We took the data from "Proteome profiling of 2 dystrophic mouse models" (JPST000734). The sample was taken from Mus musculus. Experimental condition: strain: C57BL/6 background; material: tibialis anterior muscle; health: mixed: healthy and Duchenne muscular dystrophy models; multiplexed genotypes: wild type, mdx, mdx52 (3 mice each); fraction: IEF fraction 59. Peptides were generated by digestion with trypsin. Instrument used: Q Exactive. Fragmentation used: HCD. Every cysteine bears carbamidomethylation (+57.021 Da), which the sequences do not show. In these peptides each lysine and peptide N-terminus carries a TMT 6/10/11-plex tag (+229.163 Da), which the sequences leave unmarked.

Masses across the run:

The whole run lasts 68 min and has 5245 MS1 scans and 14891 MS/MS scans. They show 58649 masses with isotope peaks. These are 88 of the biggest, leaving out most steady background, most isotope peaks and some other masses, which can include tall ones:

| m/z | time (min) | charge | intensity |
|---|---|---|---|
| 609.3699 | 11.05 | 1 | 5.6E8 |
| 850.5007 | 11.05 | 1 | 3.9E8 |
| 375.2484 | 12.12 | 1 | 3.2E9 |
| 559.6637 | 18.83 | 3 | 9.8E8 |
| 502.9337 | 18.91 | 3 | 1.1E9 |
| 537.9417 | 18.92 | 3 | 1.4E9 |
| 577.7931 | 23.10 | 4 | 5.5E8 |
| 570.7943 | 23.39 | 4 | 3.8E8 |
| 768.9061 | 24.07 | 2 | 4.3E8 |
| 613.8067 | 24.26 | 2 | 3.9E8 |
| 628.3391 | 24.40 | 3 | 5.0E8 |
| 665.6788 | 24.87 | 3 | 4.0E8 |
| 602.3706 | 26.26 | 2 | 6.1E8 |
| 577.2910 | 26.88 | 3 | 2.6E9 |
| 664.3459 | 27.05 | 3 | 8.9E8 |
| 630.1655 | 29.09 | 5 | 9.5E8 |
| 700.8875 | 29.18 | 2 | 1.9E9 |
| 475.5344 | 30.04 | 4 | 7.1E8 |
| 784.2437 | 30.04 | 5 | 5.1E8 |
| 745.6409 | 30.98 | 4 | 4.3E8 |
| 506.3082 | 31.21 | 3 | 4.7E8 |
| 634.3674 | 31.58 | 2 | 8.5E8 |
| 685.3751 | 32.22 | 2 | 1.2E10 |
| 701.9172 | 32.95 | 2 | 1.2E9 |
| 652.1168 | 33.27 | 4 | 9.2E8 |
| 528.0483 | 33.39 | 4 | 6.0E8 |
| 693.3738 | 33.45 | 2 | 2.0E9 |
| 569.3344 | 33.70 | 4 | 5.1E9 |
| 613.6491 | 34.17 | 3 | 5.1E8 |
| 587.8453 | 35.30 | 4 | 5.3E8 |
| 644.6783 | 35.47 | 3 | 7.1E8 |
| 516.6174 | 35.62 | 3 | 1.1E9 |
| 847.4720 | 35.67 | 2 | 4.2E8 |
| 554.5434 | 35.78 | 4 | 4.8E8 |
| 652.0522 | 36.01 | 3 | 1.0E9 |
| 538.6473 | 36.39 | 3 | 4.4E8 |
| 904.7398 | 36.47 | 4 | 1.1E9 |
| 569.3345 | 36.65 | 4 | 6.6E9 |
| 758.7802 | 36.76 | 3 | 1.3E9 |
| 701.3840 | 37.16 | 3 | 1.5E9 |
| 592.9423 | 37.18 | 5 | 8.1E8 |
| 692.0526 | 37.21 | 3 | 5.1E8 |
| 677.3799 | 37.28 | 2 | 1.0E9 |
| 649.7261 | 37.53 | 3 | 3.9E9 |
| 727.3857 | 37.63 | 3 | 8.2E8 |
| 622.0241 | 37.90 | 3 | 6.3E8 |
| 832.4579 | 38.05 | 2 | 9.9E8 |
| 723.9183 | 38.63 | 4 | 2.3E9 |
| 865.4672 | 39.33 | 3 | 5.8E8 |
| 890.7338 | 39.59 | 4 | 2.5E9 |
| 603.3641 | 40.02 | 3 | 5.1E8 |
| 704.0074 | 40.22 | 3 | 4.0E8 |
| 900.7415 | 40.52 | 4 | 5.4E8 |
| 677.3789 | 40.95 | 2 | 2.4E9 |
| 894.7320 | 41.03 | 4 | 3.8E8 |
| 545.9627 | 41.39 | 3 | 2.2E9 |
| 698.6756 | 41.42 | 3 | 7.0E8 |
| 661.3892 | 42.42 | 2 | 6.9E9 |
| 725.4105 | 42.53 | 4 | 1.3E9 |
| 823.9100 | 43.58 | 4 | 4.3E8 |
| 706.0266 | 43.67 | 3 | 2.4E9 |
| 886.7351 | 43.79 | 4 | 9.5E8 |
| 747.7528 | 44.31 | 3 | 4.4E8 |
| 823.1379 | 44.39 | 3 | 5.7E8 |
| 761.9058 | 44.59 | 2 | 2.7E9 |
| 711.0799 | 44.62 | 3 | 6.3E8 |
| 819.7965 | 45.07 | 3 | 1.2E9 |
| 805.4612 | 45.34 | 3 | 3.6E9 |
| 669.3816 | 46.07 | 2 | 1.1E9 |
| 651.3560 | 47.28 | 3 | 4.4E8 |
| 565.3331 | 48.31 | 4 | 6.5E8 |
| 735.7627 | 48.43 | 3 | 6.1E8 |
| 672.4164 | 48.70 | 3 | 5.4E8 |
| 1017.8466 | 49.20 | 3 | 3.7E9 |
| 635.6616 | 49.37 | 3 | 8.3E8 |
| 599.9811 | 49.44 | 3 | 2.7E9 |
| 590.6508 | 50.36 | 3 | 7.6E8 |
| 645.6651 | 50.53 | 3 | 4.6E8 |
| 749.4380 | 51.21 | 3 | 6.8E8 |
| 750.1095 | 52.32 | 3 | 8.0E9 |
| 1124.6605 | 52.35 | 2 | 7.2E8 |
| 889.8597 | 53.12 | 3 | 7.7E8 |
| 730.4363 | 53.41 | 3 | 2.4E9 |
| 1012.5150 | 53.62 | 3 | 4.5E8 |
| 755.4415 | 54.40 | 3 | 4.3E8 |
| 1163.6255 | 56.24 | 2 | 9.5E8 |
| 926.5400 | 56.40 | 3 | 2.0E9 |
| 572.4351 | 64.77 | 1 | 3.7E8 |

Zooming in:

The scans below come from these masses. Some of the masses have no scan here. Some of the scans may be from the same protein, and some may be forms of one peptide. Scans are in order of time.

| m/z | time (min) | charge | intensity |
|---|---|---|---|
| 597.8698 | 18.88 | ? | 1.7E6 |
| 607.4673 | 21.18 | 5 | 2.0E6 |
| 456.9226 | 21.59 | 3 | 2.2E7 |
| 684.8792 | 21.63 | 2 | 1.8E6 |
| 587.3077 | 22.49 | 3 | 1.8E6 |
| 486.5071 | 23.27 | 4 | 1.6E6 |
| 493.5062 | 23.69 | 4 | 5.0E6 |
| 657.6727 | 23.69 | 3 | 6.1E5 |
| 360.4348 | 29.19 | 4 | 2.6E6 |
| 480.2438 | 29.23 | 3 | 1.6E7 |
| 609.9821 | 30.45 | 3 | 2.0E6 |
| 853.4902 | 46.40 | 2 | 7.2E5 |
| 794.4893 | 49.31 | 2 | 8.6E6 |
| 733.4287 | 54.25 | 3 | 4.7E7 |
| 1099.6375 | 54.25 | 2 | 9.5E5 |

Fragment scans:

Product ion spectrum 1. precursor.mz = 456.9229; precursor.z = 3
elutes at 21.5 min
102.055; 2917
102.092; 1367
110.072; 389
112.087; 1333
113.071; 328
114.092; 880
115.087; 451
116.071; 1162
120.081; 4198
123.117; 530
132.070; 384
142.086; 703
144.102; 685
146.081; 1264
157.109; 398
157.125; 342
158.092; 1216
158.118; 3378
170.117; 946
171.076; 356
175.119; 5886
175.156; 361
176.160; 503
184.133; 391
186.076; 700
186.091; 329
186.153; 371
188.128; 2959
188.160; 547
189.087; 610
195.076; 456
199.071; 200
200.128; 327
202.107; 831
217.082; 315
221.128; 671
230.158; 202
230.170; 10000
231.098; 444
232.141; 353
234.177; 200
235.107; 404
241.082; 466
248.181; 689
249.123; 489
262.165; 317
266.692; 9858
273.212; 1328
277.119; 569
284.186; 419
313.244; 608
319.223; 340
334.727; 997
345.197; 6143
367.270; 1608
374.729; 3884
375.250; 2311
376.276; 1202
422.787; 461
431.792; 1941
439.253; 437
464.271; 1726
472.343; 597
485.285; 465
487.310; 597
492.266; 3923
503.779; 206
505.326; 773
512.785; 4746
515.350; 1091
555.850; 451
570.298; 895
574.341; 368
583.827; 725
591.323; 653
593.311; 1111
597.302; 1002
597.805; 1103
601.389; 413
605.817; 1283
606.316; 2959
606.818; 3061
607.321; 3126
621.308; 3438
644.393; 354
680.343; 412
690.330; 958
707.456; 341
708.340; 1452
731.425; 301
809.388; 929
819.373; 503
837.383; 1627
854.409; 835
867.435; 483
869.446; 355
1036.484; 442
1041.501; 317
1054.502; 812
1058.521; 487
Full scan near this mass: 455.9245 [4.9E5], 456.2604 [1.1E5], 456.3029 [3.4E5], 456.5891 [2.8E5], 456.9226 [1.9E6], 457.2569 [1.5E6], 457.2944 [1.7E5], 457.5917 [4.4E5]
Assigned peaks:
y1: 175.119
y2 2+: 266.692
y4 2+: 374.729
y5 2+: 439.253
y6 2+: 512.785
b1: 345.197
b2: 492.266
b3: 621.308
b4: 708.340
b5: 837.383
y1-H2O: 157.109
y1-NH3: 158.092
y2-NH3: 515.350
y3-NH3: 644.393
y4-NH3: 731.425
y6-H2O 2+: 503.779
b4-H2O: 690.330
b5-H2O: 819.373
a2: 464.271
a3: 593.311
a4: 680.343
a5: 809.388
int. ES-CO: 189.087
int. ES-H2O: 199.071
int. ES: 217.082
int. FE-CO: 249.123
int. FE: 277.119
int. EK: 487.310
int. SEK: 574.341
Imm-E: 102.055
Imm-R-NH3: 112.087
Imm-F: 120.081
cleaved tag: 230.170
Proposed sequence: DFESEKR, high
Source protein: Unconventional myosin-XVIIIa (Myo18a, A0A4Y5WWJ7)

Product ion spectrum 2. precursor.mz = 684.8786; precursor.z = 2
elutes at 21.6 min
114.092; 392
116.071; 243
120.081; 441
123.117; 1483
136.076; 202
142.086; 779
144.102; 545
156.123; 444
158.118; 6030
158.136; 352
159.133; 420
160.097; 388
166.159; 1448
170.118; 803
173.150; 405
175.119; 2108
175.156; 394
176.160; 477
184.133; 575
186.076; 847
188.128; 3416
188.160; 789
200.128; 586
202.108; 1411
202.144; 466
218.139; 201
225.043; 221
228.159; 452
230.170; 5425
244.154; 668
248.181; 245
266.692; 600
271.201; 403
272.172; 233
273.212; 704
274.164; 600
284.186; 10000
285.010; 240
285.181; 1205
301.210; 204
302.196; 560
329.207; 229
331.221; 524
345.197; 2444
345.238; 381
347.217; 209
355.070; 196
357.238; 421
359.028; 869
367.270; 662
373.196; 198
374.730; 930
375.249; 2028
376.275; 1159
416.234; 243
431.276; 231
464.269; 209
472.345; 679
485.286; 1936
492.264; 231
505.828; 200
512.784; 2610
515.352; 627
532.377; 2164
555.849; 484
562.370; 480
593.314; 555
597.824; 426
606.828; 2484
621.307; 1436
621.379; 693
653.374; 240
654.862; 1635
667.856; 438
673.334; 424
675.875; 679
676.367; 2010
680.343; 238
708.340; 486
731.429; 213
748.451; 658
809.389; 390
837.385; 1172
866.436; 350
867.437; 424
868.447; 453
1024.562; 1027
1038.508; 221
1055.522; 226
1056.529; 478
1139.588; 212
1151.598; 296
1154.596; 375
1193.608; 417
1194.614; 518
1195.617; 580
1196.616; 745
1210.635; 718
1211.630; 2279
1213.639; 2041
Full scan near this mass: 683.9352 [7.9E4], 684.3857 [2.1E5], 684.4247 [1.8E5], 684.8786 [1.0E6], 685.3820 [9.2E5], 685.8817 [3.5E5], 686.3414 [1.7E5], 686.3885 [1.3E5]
The same neutral mass as scan 1, at another charge and at about the same time. Shared peaks include scan 1's b1, b2, b3, b4, b5, y1, y4 2+ and y6 2+.
Assigned peaks:
y1: 175.119
y2: 532.377
y4: 748.451
y4 2+: 374.730
y6: 1024.562
y6 2+: 512.784
b1: 345.197
b2: 492.264
b3: 621.307
b4: 708.340
b5: 837.385
b6 2+: 597.824
y2-NH3: 515.352
y4-NH3: 731.429
a2: 464.269
a3: 593.314
a4: 680.343
a5: 809.389
p-H2O 2+: 675.875
p-NH3 2+: 676.367
Imm-F: 120.081
cleaved tag: 230.170
Proposed sequence: DFESEKR, high
Source protein: Unconventional myosin-XVIIIa (Myo18a, A0A4Y5WWJ7)

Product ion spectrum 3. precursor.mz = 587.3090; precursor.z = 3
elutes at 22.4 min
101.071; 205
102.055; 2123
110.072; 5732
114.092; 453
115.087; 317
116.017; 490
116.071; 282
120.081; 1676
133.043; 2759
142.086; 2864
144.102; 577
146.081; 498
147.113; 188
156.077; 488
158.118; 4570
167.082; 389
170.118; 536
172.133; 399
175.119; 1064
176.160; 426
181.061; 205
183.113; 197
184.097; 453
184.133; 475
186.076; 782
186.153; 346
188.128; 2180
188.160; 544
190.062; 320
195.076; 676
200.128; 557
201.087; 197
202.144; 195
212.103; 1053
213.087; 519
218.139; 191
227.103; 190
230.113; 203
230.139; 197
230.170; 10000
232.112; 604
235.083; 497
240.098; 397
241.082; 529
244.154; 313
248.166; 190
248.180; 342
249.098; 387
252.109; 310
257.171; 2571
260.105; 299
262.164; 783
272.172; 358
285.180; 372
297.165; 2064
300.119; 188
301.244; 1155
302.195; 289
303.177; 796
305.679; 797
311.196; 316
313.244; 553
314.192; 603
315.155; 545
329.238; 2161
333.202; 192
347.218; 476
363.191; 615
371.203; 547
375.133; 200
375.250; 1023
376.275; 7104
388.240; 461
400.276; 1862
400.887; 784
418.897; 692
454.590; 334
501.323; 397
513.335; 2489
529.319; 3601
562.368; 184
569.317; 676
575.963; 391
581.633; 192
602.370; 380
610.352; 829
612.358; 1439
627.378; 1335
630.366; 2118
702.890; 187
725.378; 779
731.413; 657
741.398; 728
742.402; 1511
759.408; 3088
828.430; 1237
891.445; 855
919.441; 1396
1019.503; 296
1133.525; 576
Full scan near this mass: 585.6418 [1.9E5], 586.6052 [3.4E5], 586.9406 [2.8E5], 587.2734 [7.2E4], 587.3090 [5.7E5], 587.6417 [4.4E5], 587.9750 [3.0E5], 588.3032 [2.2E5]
Assigned peaks:
y1: 376.275
y2: 513.335
y2 2+: 257.171
y3: 627.378
y3 2+: 314.192
y4: 742.402
b1: 329.238
b2: 400.276
b3: 529.319
b4: 630.366
b5: 759.408
b6: 919.441
b8: 1133.525
y3-NH3: 610.352
y3-NH3 2+: 305.679
y4-NH3: 725.378
y4-NH3 2+: 363.191
b4-H2O: 612.358
b5-H2O: 741.398
a1: 301.244
a3: 501.323
a4: 602.370
a5: 731.413
a6: 891.445
p-NH3 3+: 581.633
int. AE: 201.087
int. CV-CO: 232.112
int. NH: 252.109
int. CV: 260.105
int. CVD: 375.133
Imm-E: 102.055
Imm-H: 110.072
Imm-C(cam): 133.043
cleaved tag: 230.170
Proposed sequence: VAETECVDNHK, high
Source protein: Beta-gamma crystallin domain containing 3 (Crybg3, A0A338P6N4)

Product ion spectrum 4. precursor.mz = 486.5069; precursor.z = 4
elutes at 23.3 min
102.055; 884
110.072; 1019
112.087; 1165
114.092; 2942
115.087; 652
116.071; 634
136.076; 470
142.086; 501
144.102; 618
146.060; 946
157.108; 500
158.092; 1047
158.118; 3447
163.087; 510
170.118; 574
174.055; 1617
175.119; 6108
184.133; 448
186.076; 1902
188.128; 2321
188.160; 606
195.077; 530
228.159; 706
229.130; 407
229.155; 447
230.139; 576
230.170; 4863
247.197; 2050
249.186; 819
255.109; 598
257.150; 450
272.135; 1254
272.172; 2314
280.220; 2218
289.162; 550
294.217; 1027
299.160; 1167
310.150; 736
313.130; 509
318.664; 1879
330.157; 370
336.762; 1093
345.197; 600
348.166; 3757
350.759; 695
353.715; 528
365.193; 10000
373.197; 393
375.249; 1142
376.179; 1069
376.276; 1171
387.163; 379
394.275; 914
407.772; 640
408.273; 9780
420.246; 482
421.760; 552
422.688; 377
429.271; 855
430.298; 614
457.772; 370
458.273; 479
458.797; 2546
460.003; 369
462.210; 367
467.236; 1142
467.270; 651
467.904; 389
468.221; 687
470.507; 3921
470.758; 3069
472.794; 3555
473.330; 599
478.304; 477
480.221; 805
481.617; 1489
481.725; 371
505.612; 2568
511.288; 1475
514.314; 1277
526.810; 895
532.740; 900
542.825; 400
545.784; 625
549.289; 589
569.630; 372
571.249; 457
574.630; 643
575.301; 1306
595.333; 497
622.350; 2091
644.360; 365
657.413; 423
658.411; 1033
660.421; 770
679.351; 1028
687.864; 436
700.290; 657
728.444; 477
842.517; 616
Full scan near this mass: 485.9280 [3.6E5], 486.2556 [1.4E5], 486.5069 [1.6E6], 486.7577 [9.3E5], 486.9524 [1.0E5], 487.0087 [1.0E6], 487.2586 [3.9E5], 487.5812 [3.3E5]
Assigned peaks:
y1: 175.119
y2: 365.193
y3: 480.221
y4 2+: 318.664
y5 2+: 376.179
b1 2+: 294.217
b2 2+: 350.759
b3 2+: 408.273
b4 2+: 472.794
y1-H2O: 157.108
y1-NH3: 158.092
y2-NH3: 348.166
y3-H2O: 462.210
y4-NH3 2+: 310.150
p-CH4SO 4+: 470.507
int. DRD: 387.163
Imm-E: 102.055
Imm-R-NH3: 112.087
cleaved tag: 230.170
p-CH4SO 4+ 13C: 470.758
Proposed sequence: KLDEM(ox)TDRDW(kyn)R, fairly high
Source protein: Probable ATP-dependent RNA helicase DDX23 (Ddx23, D3Z0M9)

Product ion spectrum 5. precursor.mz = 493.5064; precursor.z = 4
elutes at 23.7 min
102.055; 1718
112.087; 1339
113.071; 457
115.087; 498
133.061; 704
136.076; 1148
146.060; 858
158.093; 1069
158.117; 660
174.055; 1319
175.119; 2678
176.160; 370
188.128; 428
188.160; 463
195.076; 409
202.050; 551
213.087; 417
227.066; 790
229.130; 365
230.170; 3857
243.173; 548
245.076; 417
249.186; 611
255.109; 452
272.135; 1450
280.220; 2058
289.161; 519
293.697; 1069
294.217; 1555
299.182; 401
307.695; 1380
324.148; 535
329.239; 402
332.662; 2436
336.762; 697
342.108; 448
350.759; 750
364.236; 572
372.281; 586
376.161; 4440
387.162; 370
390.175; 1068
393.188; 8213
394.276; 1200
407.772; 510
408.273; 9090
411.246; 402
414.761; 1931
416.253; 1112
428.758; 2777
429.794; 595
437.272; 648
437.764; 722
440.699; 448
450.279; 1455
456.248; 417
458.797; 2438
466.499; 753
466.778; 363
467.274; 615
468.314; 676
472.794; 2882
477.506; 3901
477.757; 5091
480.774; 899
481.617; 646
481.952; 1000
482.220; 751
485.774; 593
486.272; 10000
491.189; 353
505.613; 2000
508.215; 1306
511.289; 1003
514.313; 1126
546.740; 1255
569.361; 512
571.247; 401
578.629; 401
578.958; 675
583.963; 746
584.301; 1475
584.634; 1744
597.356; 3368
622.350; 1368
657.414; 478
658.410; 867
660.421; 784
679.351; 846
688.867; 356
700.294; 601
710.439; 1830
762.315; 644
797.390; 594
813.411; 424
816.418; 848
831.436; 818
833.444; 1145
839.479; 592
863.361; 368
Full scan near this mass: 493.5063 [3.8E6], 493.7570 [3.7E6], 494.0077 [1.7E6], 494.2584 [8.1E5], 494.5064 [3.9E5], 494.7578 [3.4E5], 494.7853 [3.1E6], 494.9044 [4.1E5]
Relative to scan 4, this peptide measures about 28.00 Da heavier. Shared peaks include that scan's b1 2+, b2 2+, b3 2+, b4 2+ and y1. Moved by the same mass, divided by the ion's charge: scan 4's y2 to 393.188, y3 to 508.215, y4 2+ to 332.662, y5 2+ to 390.175.
Assigned peaks:
y1: 175.119
y2: 393.188
y3: 508.215
y4 2+: 332.662
y5 2+: 390.175
y6 2+: 440.699
b1 2+: 294.217
b2 2+: 350.759
b3 2+: 408.273
b4 2+: 472.794
y1-NH3: 158.093
y2-NH3: 376.161
y3-NH3: 491.189
y4-NH3 2+: 324.148
y5-NH3: 762.315
y6-NH3: 863.361
p-CH4SO 4+: 477.506
int. DRD: 387.162
Imm-E: 102.055
Imm-R-NH3: 112.087
cleaved tag: 230.170
p-CH4SO 4+ 13C: 477.757
Proposed sequence: KLDEM(ox)TDRDW(diox)R, fairly high
Source protein: Probable ATP-dependent RNA helicase DDX23 (Ddx23, D3Z0M9)

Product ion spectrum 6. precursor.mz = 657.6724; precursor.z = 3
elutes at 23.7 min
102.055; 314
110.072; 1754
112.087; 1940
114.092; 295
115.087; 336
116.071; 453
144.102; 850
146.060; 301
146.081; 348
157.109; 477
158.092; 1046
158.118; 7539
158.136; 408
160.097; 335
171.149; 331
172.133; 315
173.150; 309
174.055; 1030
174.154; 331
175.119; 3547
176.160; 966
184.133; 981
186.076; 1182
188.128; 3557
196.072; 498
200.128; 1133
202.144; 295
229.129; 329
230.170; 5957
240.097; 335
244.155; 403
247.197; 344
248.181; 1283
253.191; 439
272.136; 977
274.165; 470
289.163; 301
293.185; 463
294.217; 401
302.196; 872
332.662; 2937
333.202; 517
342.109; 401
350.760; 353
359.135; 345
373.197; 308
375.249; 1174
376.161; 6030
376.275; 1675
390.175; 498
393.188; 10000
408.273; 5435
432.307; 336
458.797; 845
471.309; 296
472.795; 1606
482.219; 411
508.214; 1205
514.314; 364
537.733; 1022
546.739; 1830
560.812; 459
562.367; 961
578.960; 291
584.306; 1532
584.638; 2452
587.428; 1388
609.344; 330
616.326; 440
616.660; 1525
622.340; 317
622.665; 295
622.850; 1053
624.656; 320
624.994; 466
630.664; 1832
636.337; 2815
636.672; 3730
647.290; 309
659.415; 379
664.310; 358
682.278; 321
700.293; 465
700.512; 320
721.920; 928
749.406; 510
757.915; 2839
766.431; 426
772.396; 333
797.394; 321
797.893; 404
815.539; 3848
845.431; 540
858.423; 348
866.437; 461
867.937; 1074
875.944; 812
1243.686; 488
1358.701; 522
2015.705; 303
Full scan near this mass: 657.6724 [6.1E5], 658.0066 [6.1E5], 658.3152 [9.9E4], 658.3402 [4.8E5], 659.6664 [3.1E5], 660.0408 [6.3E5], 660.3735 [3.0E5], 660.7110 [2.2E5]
Same neutral mass as scan 5, at another charge and at about the same time. Recurring here: that scan's b2 2+, b3 2+, b4 2+, y1, y2, y3, y4 2+ and y5 2+.
Assigned peaks:
y1: 175.119
y2: 393.188
y3: 508.214
y4: 664.310
y4 2+: 332.662
y5 2+: 390.175
b1: 587.428
b1 2+: 294.217
b2: 700.512
b2 2+: 350.760
b3: 815.539
b3 2+: 408.273
b4 2+: 472.795
y1-H2O: 157.109
y1-NH3: 158.092
y2-NH3: 376.161
y4-NH3: 647.290
b7-CH4SO: 1243.686
p-CH4SO 3+: 636.337
Imm-E: 102.055
Imm-R-NH3: 112.087
cleaved tag: 230.170
p-CH4SO 3+ 13C: 636.672
Proposed sequence: KLDEM(ox)TDRDW(diox)R, fairly high
Source protein: Probable ATP-dependent RNA helicase DDX23 (Ddx23, D3Z0M9)

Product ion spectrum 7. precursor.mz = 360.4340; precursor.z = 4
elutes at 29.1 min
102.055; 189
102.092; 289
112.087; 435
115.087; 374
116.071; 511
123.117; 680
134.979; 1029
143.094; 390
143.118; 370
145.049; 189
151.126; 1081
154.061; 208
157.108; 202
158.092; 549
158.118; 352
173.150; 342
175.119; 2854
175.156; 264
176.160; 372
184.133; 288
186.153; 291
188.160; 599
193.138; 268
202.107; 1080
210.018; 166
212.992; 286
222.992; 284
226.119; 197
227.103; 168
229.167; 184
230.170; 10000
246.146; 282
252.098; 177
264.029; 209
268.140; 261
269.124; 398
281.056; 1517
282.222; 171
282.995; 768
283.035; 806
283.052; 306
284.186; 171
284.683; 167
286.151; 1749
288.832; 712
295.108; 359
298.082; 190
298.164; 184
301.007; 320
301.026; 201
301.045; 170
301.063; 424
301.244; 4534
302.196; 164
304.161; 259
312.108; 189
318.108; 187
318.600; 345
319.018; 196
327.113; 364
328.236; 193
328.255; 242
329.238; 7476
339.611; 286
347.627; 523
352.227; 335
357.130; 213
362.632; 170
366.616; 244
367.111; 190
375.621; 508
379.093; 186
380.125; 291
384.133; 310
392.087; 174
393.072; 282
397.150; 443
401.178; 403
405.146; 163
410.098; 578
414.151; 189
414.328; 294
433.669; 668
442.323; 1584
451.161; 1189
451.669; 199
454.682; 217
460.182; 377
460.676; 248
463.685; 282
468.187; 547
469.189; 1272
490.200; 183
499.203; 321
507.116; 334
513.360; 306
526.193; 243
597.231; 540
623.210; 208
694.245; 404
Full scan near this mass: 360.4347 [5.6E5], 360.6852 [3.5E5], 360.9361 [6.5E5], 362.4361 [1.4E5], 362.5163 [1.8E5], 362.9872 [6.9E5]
Assigned peaks:
y1: 175.119
y2: 304.161
y5 2+: 357.130
y6 2+: 414.151
y7 2+: 463.685
y8 2+: 499.203
b1: 329.238
b2: 442.323
b3: 513.360
y1-H2O: 157.108
y1-NH3: 158.092
y2-H2O: 286.151
y3-NH3: 401.178
y6-H2O 2+: 405.146
y7-H2O 2+: 454.682
y8-H2O 2+: 490.200
a1: 301.244
a2: 414.328
int. NQE(ca)-H2O: 392.087
int. NQE(ca): 410.098
Imm-E: 102.055
Imm-R-NH3: 112.087
cleaved tag: 230.170
Proposed sequence: VLAVNQENER, carrying a calcium ion in place of two protons (+37.947 Da) at an undetermined site, fairly high
Source protein: Alpha-actinin-2 (Actn2, Q9JI91)

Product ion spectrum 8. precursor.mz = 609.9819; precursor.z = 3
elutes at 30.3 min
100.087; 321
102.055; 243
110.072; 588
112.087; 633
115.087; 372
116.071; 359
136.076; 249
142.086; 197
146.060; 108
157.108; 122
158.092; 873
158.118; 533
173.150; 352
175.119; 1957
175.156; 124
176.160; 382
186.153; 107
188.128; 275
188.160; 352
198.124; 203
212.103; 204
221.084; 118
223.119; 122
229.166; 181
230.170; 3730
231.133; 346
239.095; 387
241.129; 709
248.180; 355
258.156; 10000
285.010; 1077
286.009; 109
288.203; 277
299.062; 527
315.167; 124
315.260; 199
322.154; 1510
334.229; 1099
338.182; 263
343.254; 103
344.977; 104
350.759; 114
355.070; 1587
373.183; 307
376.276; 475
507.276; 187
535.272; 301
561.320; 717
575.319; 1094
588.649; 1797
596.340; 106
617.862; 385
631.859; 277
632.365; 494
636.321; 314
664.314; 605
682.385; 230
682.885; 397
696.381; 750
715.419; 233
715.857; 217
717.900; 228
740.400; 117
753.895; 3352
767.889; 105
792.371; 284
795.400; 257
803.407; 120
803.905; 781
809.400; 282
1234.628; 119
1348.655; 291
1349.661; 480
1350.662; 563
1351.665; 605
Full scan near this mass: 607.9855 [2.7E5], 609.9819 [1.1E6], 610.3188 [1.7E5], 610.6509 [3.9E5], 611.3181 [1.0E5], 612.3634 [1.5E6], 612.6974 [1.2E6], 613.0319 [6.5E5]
Assigned peaks:
y1: 175.119
y2: 322.154
b2: 535.272
b3: 664.314
b4: 792.371
b5 2+: 575.319
b6 2+: 631.859
b7 2+: 696.381
b8 2+: 753.895
y1-H2O: 157.108
y1-NH3: 158.092
y2-CH4SO: 258.156
y3-CH4SO: 373.183
a2: 507.276
a3: 636.321
p-CH4SO 3+: 588.649
int. KLED: 715.419
Imm-E: 102.055
Imm-R-NH3: 112.087
cleaved tag: 230.170
Proposed sequence: SW(diox)EQKLEDM(ox)R, fairly high
Source protein: Hsp90 co-chaperone Cdc37 (Cdc37, Q61081)

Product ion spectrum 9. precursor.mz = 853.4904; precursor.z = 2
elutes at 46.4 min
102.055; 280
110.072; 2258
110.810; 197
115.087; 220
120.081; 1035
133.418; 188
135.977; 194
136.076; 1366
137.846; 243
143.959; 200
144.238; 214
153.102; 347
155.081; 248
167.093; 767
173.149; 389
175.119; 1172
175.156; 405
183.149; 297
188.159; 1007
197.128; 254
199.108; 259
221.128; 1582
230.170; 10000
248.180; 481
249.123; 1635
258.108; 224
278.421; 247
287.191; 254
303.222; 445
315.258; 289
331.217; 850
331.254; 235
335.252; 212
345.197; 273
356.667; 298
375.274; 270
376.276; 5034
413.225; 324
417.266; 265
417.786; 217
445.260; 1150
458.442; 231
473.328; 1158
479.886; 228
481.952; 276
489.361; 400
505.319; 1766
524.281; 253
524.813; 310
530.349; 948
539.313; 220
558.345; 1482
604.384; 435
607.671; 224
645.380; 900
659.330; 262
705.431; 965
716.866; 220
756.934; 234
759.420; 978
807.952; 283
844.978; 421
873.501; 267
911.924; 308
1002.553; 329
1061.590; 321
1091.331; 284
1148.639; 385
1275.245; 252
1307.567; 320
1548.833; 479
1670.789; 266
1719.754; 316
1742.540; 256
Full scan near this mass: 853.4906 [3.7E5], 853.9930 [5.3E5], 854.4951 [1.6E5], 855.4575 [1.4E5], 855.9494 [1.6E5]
Assigned peaks:
y1: 376.276
y2: 505.319
y4: 705.431
y8: 1148.639
b1: 331.217
b2: 445.260
b3: 558.345
b4: 645.380
b5: 759.420
a1: 303.222
a2: 417.266
a3: 530.349
p-NH3 2+: 844.978
Imm-E: 102.055
cleaved tag: 230.170
Proposed sequence: TNLSNLESLEK, high
Source protein: Nucleolar protein 8 (Nol8, Q3UHX0)

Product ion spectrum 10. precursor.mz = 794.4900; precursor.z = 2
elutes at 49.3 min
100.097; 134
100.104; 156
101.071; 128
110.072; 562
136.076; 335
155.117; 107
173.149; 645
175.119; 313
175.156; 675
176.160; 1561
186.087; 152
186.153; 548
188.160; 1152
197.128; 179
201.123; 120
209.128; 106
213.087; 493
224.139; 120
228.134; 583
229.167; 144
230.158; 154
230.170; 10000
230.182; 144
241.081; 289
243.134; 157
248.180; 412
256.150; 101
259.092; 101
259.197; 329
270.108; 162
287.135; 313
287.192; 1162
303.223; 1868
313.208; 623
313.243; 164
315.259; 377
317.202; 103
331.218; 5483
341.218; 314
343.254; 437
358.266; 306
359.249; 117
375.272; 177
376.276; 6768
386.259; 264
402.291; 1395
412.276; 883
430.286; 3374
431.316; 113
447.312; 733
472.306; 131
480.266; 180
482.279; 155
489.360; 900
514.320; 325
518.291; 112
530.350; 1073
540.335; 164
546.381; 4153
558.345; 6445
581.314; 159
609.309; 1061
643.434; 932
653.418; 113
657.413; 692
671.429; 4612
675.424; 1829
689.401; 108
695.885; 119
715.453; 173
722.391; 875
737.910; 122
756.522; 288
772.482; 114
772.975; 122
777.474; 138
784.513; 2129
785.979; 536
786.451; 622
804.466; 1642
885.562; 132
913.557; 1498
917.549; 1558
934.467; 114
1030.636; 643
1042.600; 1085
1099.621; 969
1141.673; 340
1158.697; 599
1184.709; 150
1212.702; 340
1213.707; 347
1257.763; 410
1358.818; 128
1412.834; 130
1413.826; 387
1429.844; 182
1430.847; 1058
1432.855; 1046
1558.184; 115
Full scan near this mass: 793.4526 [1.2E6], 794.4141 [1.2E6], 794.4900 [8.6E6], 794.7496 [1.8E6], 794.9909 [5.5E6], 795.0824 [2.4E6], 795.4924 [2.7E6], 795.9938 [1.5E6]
Assigned peaks:
y1: 376.276
y2: 489.360
y3: 546.381
y4: 675.424
y5: 804.466
y6: 917.549
y7: 1030.636
y8: 1158.697
y9: 1257.763
b1: 331.218
b2: 430.286
b3: 558.345
b4: 671.429
b5: 784.513
b6: 913.557
b7: 1042.600
b8: 1099.621
b9: 1212.702
y1-H2O: 358.266
y1-NH3: 359.249
y4-H2O: 657.413
y5-H2O: 786.451
y8-NH3: 1141.673
b2-H2O: 412.276
b3-H2O: 540.335
b4-H2O: 653.418
a1: 303.223
a2: 402.291
a3: 530.350
a4: 643.434
a5: 756.522
a6: 885.562
a9: 1184.709
p-NH3 2+: 785.979
int. VQ: 228.134
int. EE-H2O: 241.081
int. IE: 243.134
int. EE: 259.092
int. VQL: 341.218
Imm-Q: 101.071
cleaved tag: 230.170
b9 13C: 1213.707
Proposed sequence: TVQLIEEGIK, high
Source protein: Beta-mannosidase (Manba, Q8K2I4)

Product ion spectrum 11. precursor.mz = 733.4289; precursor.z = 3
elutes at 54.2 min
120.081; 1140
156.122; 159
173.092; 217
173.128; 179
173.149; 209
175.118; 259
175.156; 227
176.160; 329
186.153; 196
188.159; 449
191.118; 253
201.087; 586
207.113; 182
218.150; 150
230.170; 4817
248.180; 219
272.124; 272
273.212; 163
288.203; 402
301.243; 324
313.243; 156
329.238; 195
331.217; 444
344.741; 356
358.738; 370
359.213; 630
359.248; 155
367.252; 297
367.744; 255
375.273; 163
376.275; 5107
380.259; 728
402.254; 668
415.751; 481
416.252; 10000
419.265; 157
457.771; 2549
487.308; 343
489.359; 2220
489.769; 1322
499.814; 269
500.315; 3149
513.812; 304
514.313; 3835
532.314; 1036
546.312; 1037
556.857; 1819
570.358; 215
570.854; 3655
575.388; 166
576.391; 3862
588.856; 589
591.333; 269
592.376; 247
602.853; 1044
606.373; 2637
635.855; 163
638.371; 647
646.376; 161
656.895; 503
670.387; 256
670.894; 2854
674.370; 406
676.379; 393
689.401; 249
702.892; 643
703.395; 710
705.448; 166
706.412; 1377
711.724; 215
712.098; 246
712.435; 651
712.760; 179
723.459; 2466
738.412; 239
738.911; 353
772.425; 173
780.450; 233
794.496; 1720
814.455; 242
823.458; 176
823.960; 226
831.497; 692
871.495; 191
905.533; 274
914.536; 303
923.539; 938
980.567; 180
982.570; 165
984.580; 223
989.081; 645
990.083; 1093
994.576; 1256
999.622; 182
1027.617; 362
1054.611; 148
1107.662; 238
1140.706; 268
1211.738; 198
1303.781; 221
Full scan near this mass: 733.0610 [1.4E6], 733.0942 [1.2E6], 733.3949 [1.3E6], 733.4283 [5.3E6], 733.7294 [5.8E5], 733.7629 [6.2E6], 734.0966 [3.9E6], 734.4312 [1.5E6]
Assigned peaks:
y1: 376.275
y2: 489.359
y3: 576.391
y4: 723.459
y5: 794.496
y6: 923.539
y7: 994.576
y8: 1107.662
b1: 359.213
b2 2+: 358.738
b3: 831.497
b3 2+: 416.252
b4 2+: 489.769
b5 2+: 546.312
b6 2+: 602.853
b7 2+: 638.371
b8 2+: 702.892
b9 2+: 738.412
y1-NH3: 359.248
y4-H2O: 705.448
y6-H2O: 905.533
y10-CH4SO: 1303.781
b4-CH4SO: 914.536
b5-CH4SO: 1027.617
b6-CH4SO: 1140.706
b7-CH4SO: 1211.738
a1: 331.217
p-CH4SO 3+: 712.098
int. AE-CO: 173.092
int. AE: 201.087
int. AEA: 272.124
Imm-F: 120.081
cleaved tag: 230.170
b8 2+ 13C: 703.395
b9 2+ 13C: 738.911
Proposed sequence: EKDM(ox)LLAEAFSLK, high
Source protein: Unconventional myosin-XVIIIa (Myo18a, A0A4Y5WWJ7)

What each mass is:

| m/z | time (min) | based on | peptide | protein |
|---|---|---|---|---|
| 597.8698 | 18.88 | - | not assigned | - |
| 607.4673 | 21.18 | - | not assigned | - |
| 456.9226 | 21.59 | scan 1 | DFESEKR | Myo18a |
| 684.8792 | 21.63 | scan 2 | DFESEKR | Myo18a |
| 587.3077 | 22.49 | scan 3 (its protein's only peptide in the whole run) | VAETECVDNHK | Crybg3 (rests on one peptide) |
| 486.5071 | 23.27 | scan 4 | KLDEM(ox)TDRDW(kyn)R | Ddx23 |
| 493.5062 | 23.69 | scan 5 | KLDEM(ox)TDRDW(diox)R | Ddx23 |
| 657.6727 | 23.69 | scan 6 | KLDEM(ox)TDRDW(diox)R | Ddx23 |
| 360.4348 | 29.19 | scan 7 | VLAVNQENER, carrying a calcium ion in place of two protons (+37.947 Da) at an undetermined site | Actn2 |
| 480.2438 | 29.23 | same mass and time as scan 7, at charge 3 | VLAVNQENER with a calcium ion in place of two protons (+37.947 Da) (unlocalised) | Actn2 |
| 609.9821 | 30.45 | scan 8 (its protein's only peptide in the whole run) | SW(diox)EQKLEDM(ox)R | Cdc37 (rests on one peptide) |
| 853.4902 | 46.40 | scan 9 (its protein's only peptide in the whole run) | TNLSNLESLEK | Nol8 (rests on one peptide) |
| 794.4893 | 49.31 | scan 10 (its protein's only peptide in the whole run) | TVQLIEEGIK | Manba (rests on one peptide) |
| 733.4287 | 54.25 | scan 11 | EKDM(ox)LLAEAFSLK | Myo18a |
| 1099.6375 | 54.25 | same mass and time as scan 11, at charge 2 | EKDM(ox)LLAEAFSLK | Myo18a |

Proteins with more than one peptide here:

- Scans 1, 2 and 11: 2 peptides of Unconventional myosin-XVIIIa (Myo18a, A0A4Y5WWJ7). These scans cover residues 1454-1466 and 1614-1620 of its 2409 residues.